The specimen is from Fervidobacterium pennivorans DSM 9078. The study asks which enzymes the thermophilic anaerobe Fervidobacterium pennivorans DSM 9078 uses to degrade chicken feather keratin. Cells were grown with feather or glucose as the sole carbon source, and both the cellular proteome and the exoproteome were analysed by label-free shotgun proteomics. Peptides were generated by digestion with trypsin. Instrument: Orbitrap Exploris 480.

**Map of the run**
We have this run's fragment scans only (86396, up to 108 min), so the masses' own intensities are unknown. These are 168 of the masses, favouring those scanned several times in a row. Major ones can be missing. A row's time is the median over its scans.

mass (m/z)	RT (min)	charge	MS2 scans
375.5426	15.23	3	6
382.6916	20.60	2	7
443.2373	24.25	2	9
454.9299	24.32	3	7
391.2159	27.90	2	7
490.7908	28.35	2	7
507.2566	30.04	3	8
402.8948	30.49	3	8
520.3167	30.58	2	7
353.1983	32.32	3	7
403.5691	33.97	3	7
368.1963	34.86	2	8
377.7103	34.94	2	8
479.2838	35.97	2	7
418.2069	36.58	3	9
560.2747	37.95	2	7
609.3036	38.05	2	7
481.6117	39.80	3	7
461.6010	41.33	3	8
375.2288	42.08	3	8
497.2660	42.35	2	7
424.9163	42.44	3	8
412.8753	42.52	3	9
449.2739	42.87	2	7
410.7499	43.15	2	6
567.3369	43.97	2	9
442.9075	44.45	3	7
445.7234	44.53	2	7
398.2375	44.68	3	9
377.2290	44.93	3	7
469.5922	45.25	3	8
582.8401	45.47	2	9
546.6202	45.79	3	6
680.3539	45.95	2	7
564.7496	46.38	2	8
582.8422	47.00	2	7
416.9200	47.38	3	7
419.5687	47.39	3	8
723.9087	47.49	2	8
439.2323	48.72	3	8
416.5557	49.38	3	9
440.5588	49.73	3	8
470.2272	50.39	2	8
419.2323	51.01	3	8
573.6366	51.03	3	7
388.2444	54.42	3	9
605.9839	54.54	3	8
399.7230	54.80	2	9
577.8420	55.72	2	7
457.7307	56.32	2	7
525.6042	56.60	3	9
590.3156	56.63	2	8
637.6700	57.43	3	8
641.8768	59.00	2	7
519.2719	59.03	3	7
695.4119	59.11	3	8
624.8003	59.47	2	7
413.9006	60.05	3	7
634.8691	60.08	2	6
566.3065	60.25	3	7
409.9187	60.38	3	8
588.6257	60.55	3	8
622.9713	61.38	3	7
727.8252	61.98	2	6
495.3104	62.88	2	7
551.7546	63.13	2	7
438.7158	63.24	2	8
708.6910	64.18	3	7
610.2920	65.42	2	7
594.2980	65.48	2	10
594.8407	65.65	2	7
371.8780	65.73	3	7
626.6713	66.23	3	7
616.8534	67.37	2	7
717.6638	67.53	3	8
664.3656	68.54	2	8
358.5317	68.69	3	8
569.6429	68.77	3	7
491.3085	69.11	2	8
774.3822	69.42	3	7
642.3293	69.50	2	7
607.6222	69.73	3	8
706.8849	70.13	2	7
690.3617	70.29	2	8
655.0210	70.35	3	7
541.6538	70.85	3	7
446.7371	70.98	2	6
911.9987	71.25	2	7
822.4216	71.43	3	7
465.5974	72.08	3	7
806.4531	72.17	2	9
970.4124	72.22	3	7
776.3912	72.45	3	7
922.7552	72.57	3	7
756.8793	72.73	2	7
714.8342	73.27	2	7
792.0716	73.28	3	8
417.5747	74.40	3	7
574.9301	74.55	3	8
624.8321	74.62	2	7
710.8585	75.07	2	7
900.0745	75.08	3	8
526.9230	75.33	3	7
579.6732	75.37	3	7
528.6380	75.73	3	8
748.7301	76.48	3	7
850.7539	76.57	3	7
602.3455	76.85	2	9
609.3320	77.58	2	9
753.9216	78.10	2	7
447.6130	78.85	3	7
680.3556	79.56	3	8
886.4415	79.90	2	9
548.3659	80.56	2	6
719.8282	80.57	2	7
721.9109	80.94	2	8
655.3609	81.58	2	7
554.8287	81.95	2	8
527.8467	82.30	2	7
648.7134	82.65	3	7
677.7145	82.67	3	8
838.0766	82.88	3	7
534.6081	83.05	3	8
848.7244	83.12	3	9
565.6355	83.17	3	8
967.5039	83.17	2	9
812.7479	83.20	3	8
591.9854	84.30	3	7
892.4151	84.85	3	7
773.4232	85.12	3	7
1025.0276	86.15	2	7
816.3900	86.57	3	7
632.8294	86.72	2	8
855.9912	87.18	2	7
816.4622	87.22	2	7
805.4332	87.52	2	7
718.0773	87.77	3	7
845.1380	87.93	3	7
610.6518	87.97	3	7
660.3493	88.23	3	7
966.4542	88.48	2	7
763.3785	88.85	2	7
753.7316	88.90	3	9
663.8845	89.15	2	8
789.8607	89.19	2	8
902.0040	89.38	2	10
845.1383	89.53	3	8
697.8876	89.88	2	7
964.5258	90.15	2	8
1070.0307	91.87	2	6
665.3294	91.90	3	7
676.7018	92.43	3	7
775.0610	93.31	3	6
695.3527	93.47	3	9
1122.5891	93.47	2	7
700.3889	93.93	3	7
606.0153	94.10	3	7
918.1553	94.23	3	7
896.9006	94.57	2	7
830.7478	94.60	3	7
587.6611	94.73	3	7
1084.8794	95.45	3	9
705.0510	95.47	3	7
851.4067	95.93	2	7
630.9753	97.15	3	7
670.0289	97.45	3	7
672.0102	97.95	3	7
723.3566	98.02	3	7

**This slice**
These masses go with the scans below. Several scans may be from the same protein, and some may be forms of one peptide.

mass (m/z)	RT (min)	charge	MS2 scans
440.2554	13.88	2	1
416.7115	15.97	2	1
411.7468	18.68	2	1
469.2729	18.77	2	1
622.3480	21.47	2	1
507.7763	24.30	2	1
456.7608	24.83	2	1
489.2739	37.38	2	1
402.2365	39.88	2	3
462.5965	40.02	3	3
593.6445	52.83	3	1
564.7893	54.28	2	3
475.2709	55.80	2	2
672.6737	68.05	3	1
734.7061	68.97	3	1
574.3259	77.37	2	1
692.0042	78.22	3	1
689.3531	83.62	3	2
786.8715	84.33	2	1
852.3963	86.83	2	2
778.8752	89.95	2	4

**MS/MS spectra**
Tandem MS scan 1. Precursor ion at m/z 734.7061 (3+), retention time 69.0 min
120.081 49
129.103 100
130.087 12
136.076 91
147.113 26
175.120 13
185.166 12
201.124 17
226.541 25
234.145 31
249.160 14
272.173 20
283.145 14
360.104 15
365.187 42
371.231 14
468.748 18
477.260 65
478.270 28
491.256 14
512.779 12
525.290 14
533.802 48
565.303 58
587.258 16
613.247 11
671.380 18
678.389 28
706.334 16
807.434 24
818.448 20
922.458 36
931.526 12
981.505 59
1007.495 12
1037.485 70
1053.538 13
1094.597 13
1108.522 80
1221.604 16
Assigned peaks: 147.113 = y1, 234.145 = y2, 365.187 = y3, 478.270 = y4, 565.303 = y5, 678.389 = y6, 807.434 = y7, 922.458 = y8, 1037.485 = y9, 1108.522 = y10, 1221.604 = y11, 371.231 = b3, 671.380 = b6, 818.448 = b7, 981.505 = b8, 491.256 = b8^2, 1094.597 = b9, 129.103 = y1-H2O, 130.087 = y1-NH3, 201.124 = internal IS, 360.104 = internal DDE, 120.081 = Imm-F, 136.076 = Imm-Y
Interpretation: KLEKGDFYLADDEISIMSK - 99%
Source protein: Beta-glucosidase-like glycosyl hydrolase (Ferpe_0440, H9UAN7)

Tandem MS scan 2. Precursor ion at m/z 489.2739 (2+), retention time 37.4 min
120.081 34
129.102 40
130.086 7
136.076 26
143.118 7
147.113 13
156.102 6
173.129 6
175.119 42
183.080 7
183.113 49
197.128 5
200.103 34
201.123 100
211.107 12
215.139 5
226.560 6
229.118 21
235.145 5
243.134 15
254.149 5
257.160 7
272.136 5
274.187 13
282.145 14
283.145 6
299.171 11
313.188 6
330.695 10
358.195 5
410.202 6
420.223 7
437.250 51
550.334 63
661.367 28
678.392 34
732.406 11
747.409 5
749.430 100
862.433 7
Assigned peaks: 175.119 = y1, 274.187 = y2, 437.250 = y3, 550.334 = y4, 678.392 = y5, 749.430 = y6, 229.118 = b2, 257.160 = y2-NH3, 420.223 = y3-NH3, 661.367 = y5-NH3, 732.406 = y6-NH3, 211.107 = b2-H2O, 282.145 = b3-H2O, 410.202 = b4-H2O, 201.123 = a2, 200.103 = internal AQ, 299.171 = internal VAQ, 313.188 = internal AQI, 136.076 = Imm-Y
Interpretation: EVAQIYVR - 99%
Source protein: Beta-glucosidase-like glycosyl hydrolase (Ferpe_0440, H9UAN7)

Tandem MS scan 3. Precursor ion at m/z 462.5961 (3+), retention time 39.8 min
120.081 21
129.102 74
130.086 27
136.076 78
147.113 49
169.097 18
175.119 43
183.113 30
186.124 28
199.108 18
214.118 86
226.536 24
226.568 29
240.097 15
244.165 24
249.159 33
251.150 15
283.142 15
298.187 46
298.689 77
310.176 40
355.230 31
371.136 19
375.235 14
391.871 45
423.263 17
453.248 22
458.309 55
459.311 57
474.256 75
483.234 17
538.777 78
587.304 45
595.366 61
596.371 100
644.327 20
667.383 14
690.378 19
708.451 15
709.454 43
Assigned peaks: 147.113 = y1, 244.165 = y2, 690.378 = y6, 214.118 = b2, 129.102 = y1-H2O, 130.086 = y1-NH3, 186.124 = a2, 120.081 = Imm-F
Interpretation: VNPSGKLPTTFPK - 90%
Source protein: Beta-glucosidase-like glycosyl hydrolase (Ferpe_0440, H9UAN7)

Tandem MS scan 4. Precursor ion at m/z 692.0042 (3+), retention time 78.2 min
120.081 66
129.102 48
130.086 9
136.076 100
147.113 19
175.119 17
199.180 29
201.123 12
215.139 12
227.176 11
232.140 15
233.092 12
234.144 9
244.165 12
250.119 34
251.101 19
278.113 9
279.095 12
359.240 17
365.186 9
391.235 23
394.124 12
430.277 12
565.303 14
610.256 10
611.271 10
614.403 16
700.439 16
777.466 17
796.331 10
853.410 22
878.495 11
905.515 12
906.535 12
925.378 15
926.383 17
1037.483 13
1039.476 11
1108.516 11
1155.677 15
Compared with scan 1, this peptide measures about 128.11 Da lighter. Recurring here: scan 1's y1, y2, y3, y5, y9 and y10. Moved by the same mass: scan 1's b8 to 853.410 (b7 here).
Assigned peaks: 147.113 = y1, 234.144 = y2, 365.186 = y3, 565.303 = y5, 1037.483 = y9, 1108.516 = y10, 853.410 = b7, 129.102 = y1-H2O, 130.086 = y1-NH3, 215.139 = a2, 120.081 = Imm-F, 136.076 = Imm-Y
Interpretation: LEKGDFYLADDEISIMSK - 90%
Source protein: Beta-glucosidase-like glycosyl hydrolase (Ferpe_0440, H9UAN7)
Likely interfering peptide: ADSHAQWEIQQYAIAIAR (3+), giving 175.119 = y1, 359.240 = y3, 430.277 = y4, 610.256 = b6, 614.403 = y6, 777.466 = y7, 905.515 = y8, 925.378 = b8

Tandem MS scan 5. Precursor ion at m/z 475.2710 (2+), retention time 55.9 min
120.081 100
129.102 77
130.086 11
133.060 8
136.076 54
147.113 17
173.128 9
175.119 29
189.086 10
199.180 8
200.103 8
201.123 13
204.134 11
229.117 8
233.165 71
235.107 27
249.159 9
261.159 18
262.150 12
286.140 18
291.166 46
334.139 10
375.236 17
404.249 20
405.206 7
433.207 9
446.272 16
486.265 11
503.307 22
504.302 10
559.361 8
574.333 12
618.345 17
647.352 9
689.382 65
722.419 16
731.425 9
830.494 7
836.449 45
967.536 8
Assigned peaks: 147.113 = y1, 204.134 = y2, 291.166 = y3, 404.249 = y4, 618.345 = y6, 689.382 = y7, 836.449 = y8, 261.159 = b2, 129.102 = y1-H2O, 130.086 = y1-NH3, 233.165 = a2, 173.128 = internal IS-CO, 201.123 = internal IS, 286.140 = internal ADV, 334.139 = internal FAD, 433.207 = internal FADV, 120.081 = Imm-F
Interpretation: IFADVISGK - 99%
Source protein: Beta-glucosidase-like glycosyl hydrolase (Ferpe_0440, H9UAN7)

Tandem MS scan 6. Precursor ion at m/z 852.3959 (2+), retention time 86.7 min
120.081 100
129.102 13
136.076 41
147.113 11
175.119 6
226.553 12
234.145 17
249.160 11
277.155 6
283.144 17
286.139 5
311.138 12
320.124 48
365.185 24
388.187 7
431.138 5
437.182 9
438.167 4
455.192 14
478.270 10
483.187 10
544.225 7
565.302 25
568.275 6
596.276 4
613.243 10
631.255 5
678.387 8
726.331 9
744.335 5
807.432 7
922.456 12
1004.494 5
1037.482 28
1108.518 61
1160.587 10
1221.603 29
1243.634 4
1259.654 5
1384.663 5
Relative to scan 4, the neutral mass is about 370.21 Da lighter. Shared peaks include scan 4's y1, y2, y3, y5, y9 and y10. Moved by the same mass: scan 4's b7 to 483.187 (b4 here).
Assigned peaks: 147.113 = y1, 234.145 = y2, 365.185 = y3, 478.270 = y4, 565.302 = y5, 678.387 = y6, 807.432 = y7, 922.456 = y8, 1037.482 = y9, 1108.518 = y10, 1221.603 = y11, 1384.663 = y12, 320.124 = b3, 483.187 = b4, 596.276 = b5, 129.102 = y1-H2O, 455.192 = a4, 568.275 = a5, 249.160 = internal YL-CO, 277.155 = internal YL, 283.144 = internal FY-CO, 311.138 = internal FY, 431.138 = internal ADDE, 120.081 = Imm-F, 136.076 = Imm-Y
Interpretation: GDFYLADDEISIMSK - 99%
Source protein: Beta-glucosidase-like glycosyl hydrolase (Ferpe_0440, H9UAN7)

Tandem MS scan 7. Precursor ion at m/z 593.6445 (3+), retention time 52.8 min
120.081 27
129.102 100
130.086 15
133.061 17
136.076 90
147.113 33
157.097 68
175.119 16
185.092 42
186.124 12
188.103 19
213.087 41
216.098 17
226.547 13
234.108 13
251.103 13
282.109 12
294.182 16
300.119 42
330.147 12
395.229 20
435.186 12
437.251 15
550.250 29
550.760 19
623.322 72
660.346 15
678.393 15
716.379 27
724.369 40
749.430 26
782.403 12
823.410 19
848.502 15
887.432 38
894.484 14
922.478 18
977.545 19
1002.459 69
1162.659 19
Relative to scan 2, the neutral mass is about 801.38 Da heavier. Shared peaks include that scan's y1, y3, y5 and y6.
Assigned peaks: 175.119 = y1, 437.251 = y3, 678.393 = y5, 749.430 = y6, 848.502 = y7, 977.545 = y8, 1162.659 = y10, 216.098 = b2, 188.103 = a2, 136.076 = Imm-Y
Interpretation: NTGNMVGKEVAQIYVR - 99%
Source protein: Beta-glucosidase-like glycosyl hydrolase (Ferpe_0440, H9UAN7)
Likely interfering peptide: SPDYTPMTFK (2+), giving 147.113 = y1, 185.092 = b2, 294.182 = y2, 300.119 = b3, 395.229 = y3, 623.322 = y5, 724.369 = y6, 887.432 = y7, 1002.459 = y8

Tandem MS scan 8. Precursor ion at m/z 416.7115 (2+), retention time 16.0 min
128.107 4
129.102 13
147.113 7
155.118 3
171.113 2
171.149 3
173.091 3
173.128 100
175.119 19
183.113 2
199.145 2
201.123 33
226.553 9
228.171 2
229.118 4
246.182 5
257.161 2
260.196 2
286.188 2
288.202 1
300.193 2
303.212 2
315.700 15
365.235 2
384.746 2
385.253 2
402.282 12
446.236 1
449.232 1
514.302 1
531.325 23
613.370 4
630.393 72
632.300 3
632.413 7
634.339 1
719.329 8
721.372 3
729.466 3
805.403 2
Assigned peaks: 175.119 = y1, 446.236 = y4, 632.300 = y6, 719.329 = y7, 201.123 = b2, 183.113 = b2-H2O, 173.128 = a2
Interpretation: ISGEGVDR - 90%
Source protein: Beta-glucosidase-like glycosyl hydrolase (Ferpe_0440, H9UAN7)
Likely interfering peptide: TVVEVKR (2+), giving 300.193 = b3, 303.212 = y2, 402.282 = y3, 531.325 = y4, 630.393 = y5, 729.466 = y6

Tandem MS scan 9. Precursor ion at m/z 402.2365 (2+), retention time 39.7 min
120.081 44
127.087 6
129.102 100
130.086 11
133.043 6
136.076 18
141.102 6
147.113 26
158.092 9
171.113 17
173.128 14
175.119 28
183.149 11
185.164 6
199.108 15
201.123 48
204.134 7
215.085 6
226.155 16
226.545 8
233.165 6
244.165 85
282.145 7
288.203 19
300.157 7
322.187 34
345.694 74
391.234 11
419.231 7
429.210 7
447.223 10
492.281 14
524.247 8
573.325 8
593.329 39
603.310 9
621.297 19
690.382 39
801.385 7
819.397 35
Against scan 3, this peptide measures about 582.31 Da lighter. Recurring here: that scan's y1, y2 and y6.
Assigned peaks: 147.113 = y1, 244.165 = y2, 391.234 = y3, 492.281 = y4, 593.329 = y5, 690.382 = y6, 345.694 = y6^2, 129.102 = y1-H2O, 130.086 = y1-NH3, 226.155 = y2-H2O, 183.149 = a2, 171.113 = internal PT-CO, 199.108 = internal PT, 282.145 = internal PTT-H2O, 300.157 = internal PTT, 447.223 = internal PTTF, 120.081 = Imm-F
Interpretation: LPTTFPK - 99%
Source protein: Beta-glucosidase-like glycosyl hydrolase (Ferpe_0440, H9UAN7)

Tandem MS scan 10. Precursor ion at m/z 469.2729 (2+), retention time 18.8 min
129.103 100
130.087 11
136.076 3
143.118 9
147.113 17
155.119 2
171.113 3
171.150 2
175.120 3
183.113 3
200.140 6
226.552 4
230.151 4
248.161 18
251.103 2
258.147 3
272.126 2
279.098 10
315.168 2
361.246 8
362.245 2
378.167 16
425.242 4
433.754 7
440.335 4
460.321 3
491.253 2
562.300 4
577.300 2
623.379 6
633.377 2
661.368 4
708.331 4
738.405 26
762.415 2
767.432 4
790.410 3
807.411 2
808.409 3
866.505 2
Assigned peaks: 147.113 = y1, 248.161 = y2, 361.246 = y3, 623.379 = y5, 738.405 = y6, 866.505 = y7, 433.754 = y7^2, 200.140 = b2, 315.168 = b3, 577.300 = b5, 129.103 = y1-H2O, 130.087 = y1-NH3, 230.151 = y2-H2O, 425.242 = y7-NH3^2, 183.113 = b2-NH3, 378.167 = internal DYV, 491.253 = internal DYVI, 136.076 = Imm-Y
Interpretation: AKDYVITK - 99%
Source protein: Beta-glucosidase-like glycosyl hydrolase (Ferpe_0440, H9UAN7)

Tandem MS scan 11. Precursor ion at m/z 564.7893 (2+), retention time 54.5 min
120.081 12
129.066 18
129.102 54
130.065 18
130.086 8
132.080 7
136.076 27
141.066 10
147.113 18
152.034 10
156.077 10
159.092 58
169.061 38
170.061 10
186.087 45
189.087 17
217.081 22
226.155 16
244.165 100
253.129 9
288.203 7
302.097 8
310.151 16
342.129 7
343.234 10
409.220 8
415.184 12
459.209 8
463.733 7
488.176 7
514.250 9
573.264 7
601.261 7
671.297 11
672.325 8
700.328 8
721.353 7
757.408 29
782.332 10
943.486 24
Assigned peaks: 147.113 = y1, 244.165 = y2, 343.234 = y3, 757.408 = y7, 943.486 = y8, 186.087 = b2, 129.102 = y1-H2O, 130.086 = y1-NH3, 226.155 = y2-H2O, 463.733 = y8-NH3^2, 169.061 = b2-NH3, 302.097 = internal GED, 415.184 = internal GEDI, 488.176 = internal WGED, 159.092 = Imm-W
Interpretation: GQWGEDIVPK - 99%
Source protein: Beta-glucosidase-like glycosyl hydrolase (Ferpe_0440, H9UAN7)

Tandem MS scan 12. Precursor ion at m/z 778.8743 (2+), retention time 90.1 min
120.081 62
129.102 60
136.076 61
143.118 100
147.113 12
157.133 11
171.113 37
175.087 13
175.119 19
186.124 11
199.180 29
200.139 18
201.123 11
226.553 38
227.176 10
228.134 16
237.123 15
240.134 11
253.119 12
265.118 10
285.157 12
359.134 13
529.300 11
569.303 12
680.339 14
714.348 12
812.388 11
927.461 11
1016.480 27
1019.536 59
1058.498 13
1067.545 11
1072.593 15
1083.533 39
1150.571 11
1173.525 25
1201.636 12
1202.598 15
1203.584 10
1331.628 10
Assigned peaks: 175.119 = y1, 927.461 = y7, 1058.498 = y8, 1173.525 = y9, 171.113 = b2, 285.157 = b3, 143.118 = a2, 120.081 = Imm-F, 136.076 = Imm-Y
Interpretation: GLNVDMELAEFYR - 99%
Source protein: Beta-glucosidase-like glycosyl hydrolase (Ferpe_0440, H9UAN7)

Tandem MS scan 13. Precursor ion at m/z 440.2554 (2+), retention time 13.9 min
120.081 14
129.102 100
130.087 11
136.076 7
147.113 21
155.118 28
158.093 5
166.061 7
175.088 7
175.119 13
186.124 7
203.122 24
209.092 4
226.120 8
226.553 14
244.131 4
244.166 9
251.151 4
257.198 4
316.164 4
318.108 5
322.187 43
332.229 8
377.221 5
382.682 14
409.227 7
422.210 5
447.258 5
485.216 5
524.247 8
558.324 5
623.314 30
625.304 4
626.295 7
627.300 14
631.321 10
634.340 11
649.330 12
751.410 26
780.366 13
Assigned peaks: 175.119 = y1, 322.187 = y2, 524.247 = y4, 623.314 = y5, 751.410 = y6, 257.198 = b2, 558.324 = b5, 158.093 = y1-NH3, 120.081 = Imm-F
Interpretation: KKVSDFR - 99%
Source protein: Beta-glucosidase-like glycosyl hydrolase (Ferpe_0440, H9UAN7)

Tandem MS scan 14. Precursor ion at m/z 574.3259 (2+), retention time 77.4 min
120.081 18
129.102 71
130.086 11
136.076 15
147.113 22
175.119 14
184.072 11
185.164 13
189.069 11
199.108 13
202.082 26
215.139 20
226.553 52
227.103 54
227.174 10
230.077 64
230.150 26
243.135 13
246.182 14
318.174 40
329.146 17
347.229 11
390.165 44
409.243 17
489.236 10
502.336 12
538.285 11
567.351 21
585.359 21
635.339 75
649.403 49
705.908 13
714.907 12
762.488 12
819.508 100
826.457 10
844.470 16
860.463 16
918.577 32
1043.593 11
Assigned peaks: 175.119 = y1, 502.336 = y4, 649.403 = y5, 762.488 = y6, 819.508 = y7, 918.577 = y8, 230.077 = b2, 329.146 = b3, 202.082 = a2, 120.081 = Imm-F
Interpretation: NDVGIFIITR - 99%
Source protein: Beta-glucosidase-like glycosyl hydrolase (Ferpe_0440, H9UAN7)

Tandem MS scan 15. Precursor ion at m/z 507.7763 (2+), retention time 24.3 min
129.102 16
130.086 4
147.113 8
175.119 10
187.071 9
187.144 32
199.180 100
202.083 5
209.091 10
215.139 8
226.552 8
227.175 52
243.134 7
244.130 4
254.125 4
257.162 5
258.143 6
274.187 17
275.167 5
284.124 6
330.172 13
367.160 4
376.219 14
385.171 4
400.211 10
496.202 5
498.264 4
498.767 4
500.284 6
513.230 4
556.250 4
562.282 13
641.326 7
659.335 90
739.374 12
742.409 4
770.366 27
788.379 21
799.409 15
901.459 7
Assigned peaks: 147.113 = y1, 376.219 = y3, 562.282 = y5, 659.335 = y6, 330.172 = y6^2, 788.379 = y7, 901.459 = y8, 227.175 = b2, 129.102 = y1-H2O, 130.086 = y1-NH3, 257.162 = y2-H2O, 258.143 = y2-NH3, 244.130 = y4-H2O^2, 641.326 = y6-H2O, 770.366 = y7-H2O, 199.180 = a2, 498.767 = precursor-H2O^2, 187.071 = internal GE, 215.139 = internal LE-CO, 243.134 = internal LE, 284.124 = internal EPG, 385.171 = internal PGET, 513.230 = internal PGETQ
Interpretation: LLEPGETQK - 99%
Source protein: Beta-glucosidase-like glycosyl hydrolase (Ferpe_0440, H9UAN7)

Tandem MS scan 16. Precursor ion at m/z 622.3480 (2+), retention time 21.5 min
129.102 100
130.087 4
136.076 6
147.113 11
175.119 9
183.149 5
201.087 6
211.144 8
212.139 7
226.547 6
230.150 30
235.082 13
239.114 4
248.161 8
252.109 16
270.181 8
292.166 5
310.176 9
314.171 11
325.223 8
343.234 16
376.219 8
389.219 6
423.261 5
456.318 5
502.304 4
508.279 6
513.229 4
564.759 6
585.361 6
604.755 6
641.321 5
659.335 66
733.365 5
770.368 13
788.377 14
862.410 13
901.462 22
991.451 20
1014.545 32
Relative to scan 15, the neutral mass is about 229.14 Da heavier. The peaks in common include that scan's y1, y3, y6, y7 and y8. Moved by the same mass: that scan's b2 to 456.318 (b4 here).
Assigned peaks: 147.113 = y1, 376.219 = y3, 659.335 = y6, 788.377 = y7, 901.462 = y8, 1014.545 = y9, 230.150 = b2, 343.234 = b3, 456.318 = b4, 585.361 = b5, 129.102 = y1-H2O, 130.087 = y1-NH3, 641.321 = y6-H2O, 770.368 = y7-H2O, 212.139 = b2-H2O, 325.223 = b3-H2O, 513.229 = internal PGETQ
Interpretation: TKLLEPGETQK - 99%
Source protein: Beta-glucosidase-like glycosyl hydrolase (Ferpe_0440, H9UAN7)

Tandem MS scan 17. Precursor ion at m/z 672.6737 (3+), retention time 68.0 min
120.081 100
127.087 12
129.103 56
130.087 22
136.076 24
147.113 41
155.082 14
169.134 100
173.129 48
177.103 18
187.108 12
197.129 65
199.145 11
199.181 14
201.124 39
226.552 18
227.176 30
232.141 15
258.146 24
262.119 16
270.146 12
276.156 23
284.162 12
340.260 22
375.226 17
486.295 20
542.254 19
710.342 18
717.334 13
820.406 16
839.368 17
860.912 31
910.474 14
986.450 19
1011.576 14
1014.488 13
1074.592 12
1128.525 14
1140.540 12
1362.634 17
Assigned peaks: 147.113 = y1, 276.156 = y2, 375.226 = y3, 820.406 = y6, 1014.488 = y8, 1128.525 = y9, 1362.634 = y11, 717.334 = y12^2, 860.912 = y15^2, 197.129 = b2, 129.103 = y1-H2O, 130.087 = y1-NH3, 258.146 = y2-H2O, 169.134 = a2, 173.129 = internal SL-CO, 187.108 = internal VS, 199.145 = internal VV, 201.124 = internal SL, 262.119 = internal FN, 284.162 = internal PVS, 120.081 = Imm-F
Interpretation: VPVSSLASFNGHC(cam)WVVEK - 99%
Source protein: Beta-glucosidase-like glycosyl hydrolase (Ferpe_0440, H9UAN7)

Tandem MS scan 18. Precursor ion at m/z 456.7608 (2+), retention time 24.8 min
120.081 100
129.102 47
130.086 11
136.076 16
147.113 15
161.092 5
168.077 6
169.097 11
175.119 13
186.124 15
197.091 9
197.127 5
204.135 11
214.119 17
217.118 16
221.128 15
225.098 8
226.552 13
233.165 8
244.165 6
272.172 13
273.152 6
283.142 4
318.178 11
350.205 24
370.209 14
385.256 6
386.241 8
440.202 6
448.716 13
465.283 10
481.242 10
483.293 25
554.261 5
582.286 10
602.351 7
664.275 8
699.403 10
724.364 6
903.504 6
Assigned peaks: 217.118 = y2, 602.351 = y6, 699.403 = y7, 350.205 = y7^2, 214.119 = b2, 197.091 = b2-NH3, 186.124 = a2
Interpretation: VNPSGKLPT - 50%
Source protein: Beta-glucosidase-like glycosyl hydrolase (Ferpe_0440, H9UAN7), if the peptide is right

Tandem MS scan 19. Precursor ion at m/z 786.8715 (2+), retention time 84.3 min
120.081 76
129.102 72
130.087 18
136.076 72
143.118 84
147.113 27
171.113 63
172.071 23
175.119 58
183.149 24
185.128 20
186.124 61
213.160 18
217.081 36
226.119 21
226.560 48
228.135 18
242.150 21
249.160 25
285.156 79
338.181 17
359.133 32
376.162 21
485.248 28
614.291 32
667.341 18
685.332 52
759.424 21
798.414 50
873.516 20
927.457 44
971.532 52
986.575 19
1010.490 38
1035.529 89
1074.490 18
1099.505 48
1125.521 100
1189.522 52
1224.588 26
Compared with scan 12, this peptide measures about 15.99 Da heavier. Recurring here: scan 12's b2, b3, y1 and y7. Shifted by that mass: that scan's y8 to 1074.490, y9 to 1189.522.
Assigned peaks: 175.119 = y1, 338.181 = y2, 485.248 = y3, 614.291 = y4, 685.332 = y5, 798.414 = y6, 927.457 = y7, 1074.490 = y8, 1189.522 = y9, 171.113 = b2, 285.156 = b3, 1010.490 = y8-CH4SO, 1125.521 = y9-CH4SO, 1224.588 = y10-CH4SO, 143.118 = a2, 185.128 = internal LA, 228.135 = internal LN, 120.081 = Imm-F, 136.076 = Imm-Y
Interpretation: GLNVDM(ox)ELAEFYR - 99%
Source protein: Beta-glucosidase-like glycosyl hydrolase (Ferpe_0440, H9UAN7)

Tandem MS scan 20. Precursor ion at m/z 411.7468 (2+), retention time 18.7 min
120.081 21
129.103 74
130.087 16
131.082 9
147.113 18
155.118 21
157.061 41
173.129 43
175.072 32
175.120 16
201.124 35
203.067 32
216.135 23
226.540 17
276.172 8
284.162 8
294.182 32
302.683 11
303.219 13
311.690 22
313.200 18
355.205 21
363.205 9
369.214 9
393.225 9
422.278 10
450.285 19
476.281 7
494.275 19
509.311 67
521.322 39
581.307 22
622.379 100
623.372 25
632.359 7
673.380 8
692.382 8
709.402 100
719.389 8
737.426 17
Assigned peaks: 147.113 = y1, 303.219 = y2, 450.285 = y3, 521.322 = y4, 622.379 = y5, 311.690 = y5^2, 709.402 = y6, 355.205 = y6^2, 201.124 = b2, 129.103 = y1-H2O, 130.087 = y1-NH3, 302.683 = y5-H2O^2, 692.382 = y6-NH3, 284.162 = b3-H2O, 173.129 = a2, 120.081 = Imm-F
Interpretation: LSTAFRK - 99%
Source protein: Beta-glucosidase-like glycosyl hydrolase (Ferpe_0440, H9UAN7)

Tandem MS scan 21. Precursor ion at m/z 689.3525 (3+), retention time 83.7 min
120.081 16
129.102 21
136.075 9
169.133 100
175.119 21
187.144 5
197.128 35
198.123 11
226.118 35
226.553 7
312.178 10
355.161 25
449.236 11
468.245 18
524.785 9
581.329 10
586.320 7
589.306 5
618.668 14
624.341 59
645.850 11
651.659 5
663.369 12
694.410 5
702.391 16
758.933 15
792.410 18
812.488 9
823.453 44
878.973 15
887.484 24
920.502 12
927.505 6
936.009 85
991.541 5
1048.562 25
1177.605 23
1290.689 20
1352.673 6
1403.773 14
Assigned peaks: 175.119 = y1, 1352.673 = y11, 651.659 = y16^3, 120.081 = Imm-F, 136.075 = Imm-Y
Interpretation: LPQDFISEEDIEKYALR - 60%
Source protein: Beta-glucosidase-like glycosyl hydrolase (Ferpe_0440, H9UAN7), if the peptide is right

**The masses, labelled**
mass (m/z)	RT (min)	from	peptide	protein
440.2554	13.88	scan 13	KKVSDFR	Beta-glucosidase-like glycosyl hydrolase (H9UAN7)
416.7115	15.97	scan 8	ISGEGVDR	Beta-glucosidase-like glycosyl hydrolase (H9UAN7)
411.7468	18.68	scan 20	LSTAFRK	Beta-glucosidase-like glycosyl hydrolase (H9UAN7)
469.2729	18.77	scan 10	AKDYVITK	Beta-glucosidase-like glycosyl hydrolase (H9UAN7)
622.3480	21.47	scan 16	TKLLEPGETQK	Beta-glucosidase-like glycosyl hydrolase (H9UAN7)
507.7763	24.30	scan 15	LLEPGETQK	Beta-glucosidase-like glycosyl hydrolase (H9UAN7)
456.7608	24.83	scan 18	VNPSGKLPT (uncertain)	Beta-glucosidase-like glycosyl hydrolase (H9UAN7), if the peptide is right
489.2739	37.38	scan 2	EVAQIYVR	Beta-glucosidase-like glycosyl hydrolase (H9UAN7)
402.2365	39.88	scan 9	LPTTFPK	Beta-glucosidase-like glycosyl hydrolase (H9UAN7)
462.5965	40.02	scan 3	VNPSGKLPTTFPK	Beta-glucosidase-like glycosyl hydrolase (H9UAN7)
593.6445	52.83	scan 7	NTGNMVGKEVAQIYVR	Beta-glucosidase-like glycosyl hydrolase (H9UAN7)
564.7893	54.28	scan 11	GQWGEDIVPK	Beta-glucosidase-like glycosyl hydrolase (H9UAN7)
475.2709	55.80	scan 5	IFADVISGK	Beta-glucosidase-like glycosyl hydrolase (H9UAN7)
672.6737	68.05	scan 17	VPVSSLASFNGHC(cam)WVVEK	Beta-glucosidase-like glycosyl hydrolase (H9UAN7)
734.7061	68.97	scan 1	KLEKGDFYLADDEISIMSK	Beta-glucosidase-like glycosyl hydrolase (H9UAN7)
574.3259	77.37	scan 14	NDVGIFIITR	Beta-glucosidase-like glycosyl hydrolase (H9UAN7)
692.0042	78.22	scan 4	LEKGDFYLADDEISIMSK	Beta-glucosidase-like glycosyl hydrolase (H9UAN7)
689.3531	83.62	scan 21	LPQDFISEEDIEKYALR (uncertain)	Beta-glucosidase-like glycosyl hydrolase (H9UAN7), if the peptide is right
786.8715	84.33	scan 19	GLNVDM(ox)ELAEFYR	Beta-glucosidase-like glycosyl hydrolase (H9UAN7)
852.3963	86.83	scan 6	GDFYLADDEISIMSK	Beta-glucosidase-like glycosyl hydrolase (H9UAN7)
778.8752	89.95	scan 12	GLNVDMELAEFYR	Beta-glucosidase-like glycosyl hydrolase (H9UAN7)

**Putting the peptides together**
- Scans 1, 2, 3, 4, 5, 6, 7, 8, 9, 10, 11, 12, 13, 14, 15, 16, 17, 19 and 20: 18 peptides of Beta-glucosidase-like glycosyl hydrolase (Ferpe_0440, H9UAN7). These scans cover residues 390-427, 445-488, 528-549, 625-640, 659-669 and 674-691 of its 714 residues. Scans 18 and 21 may belong here too.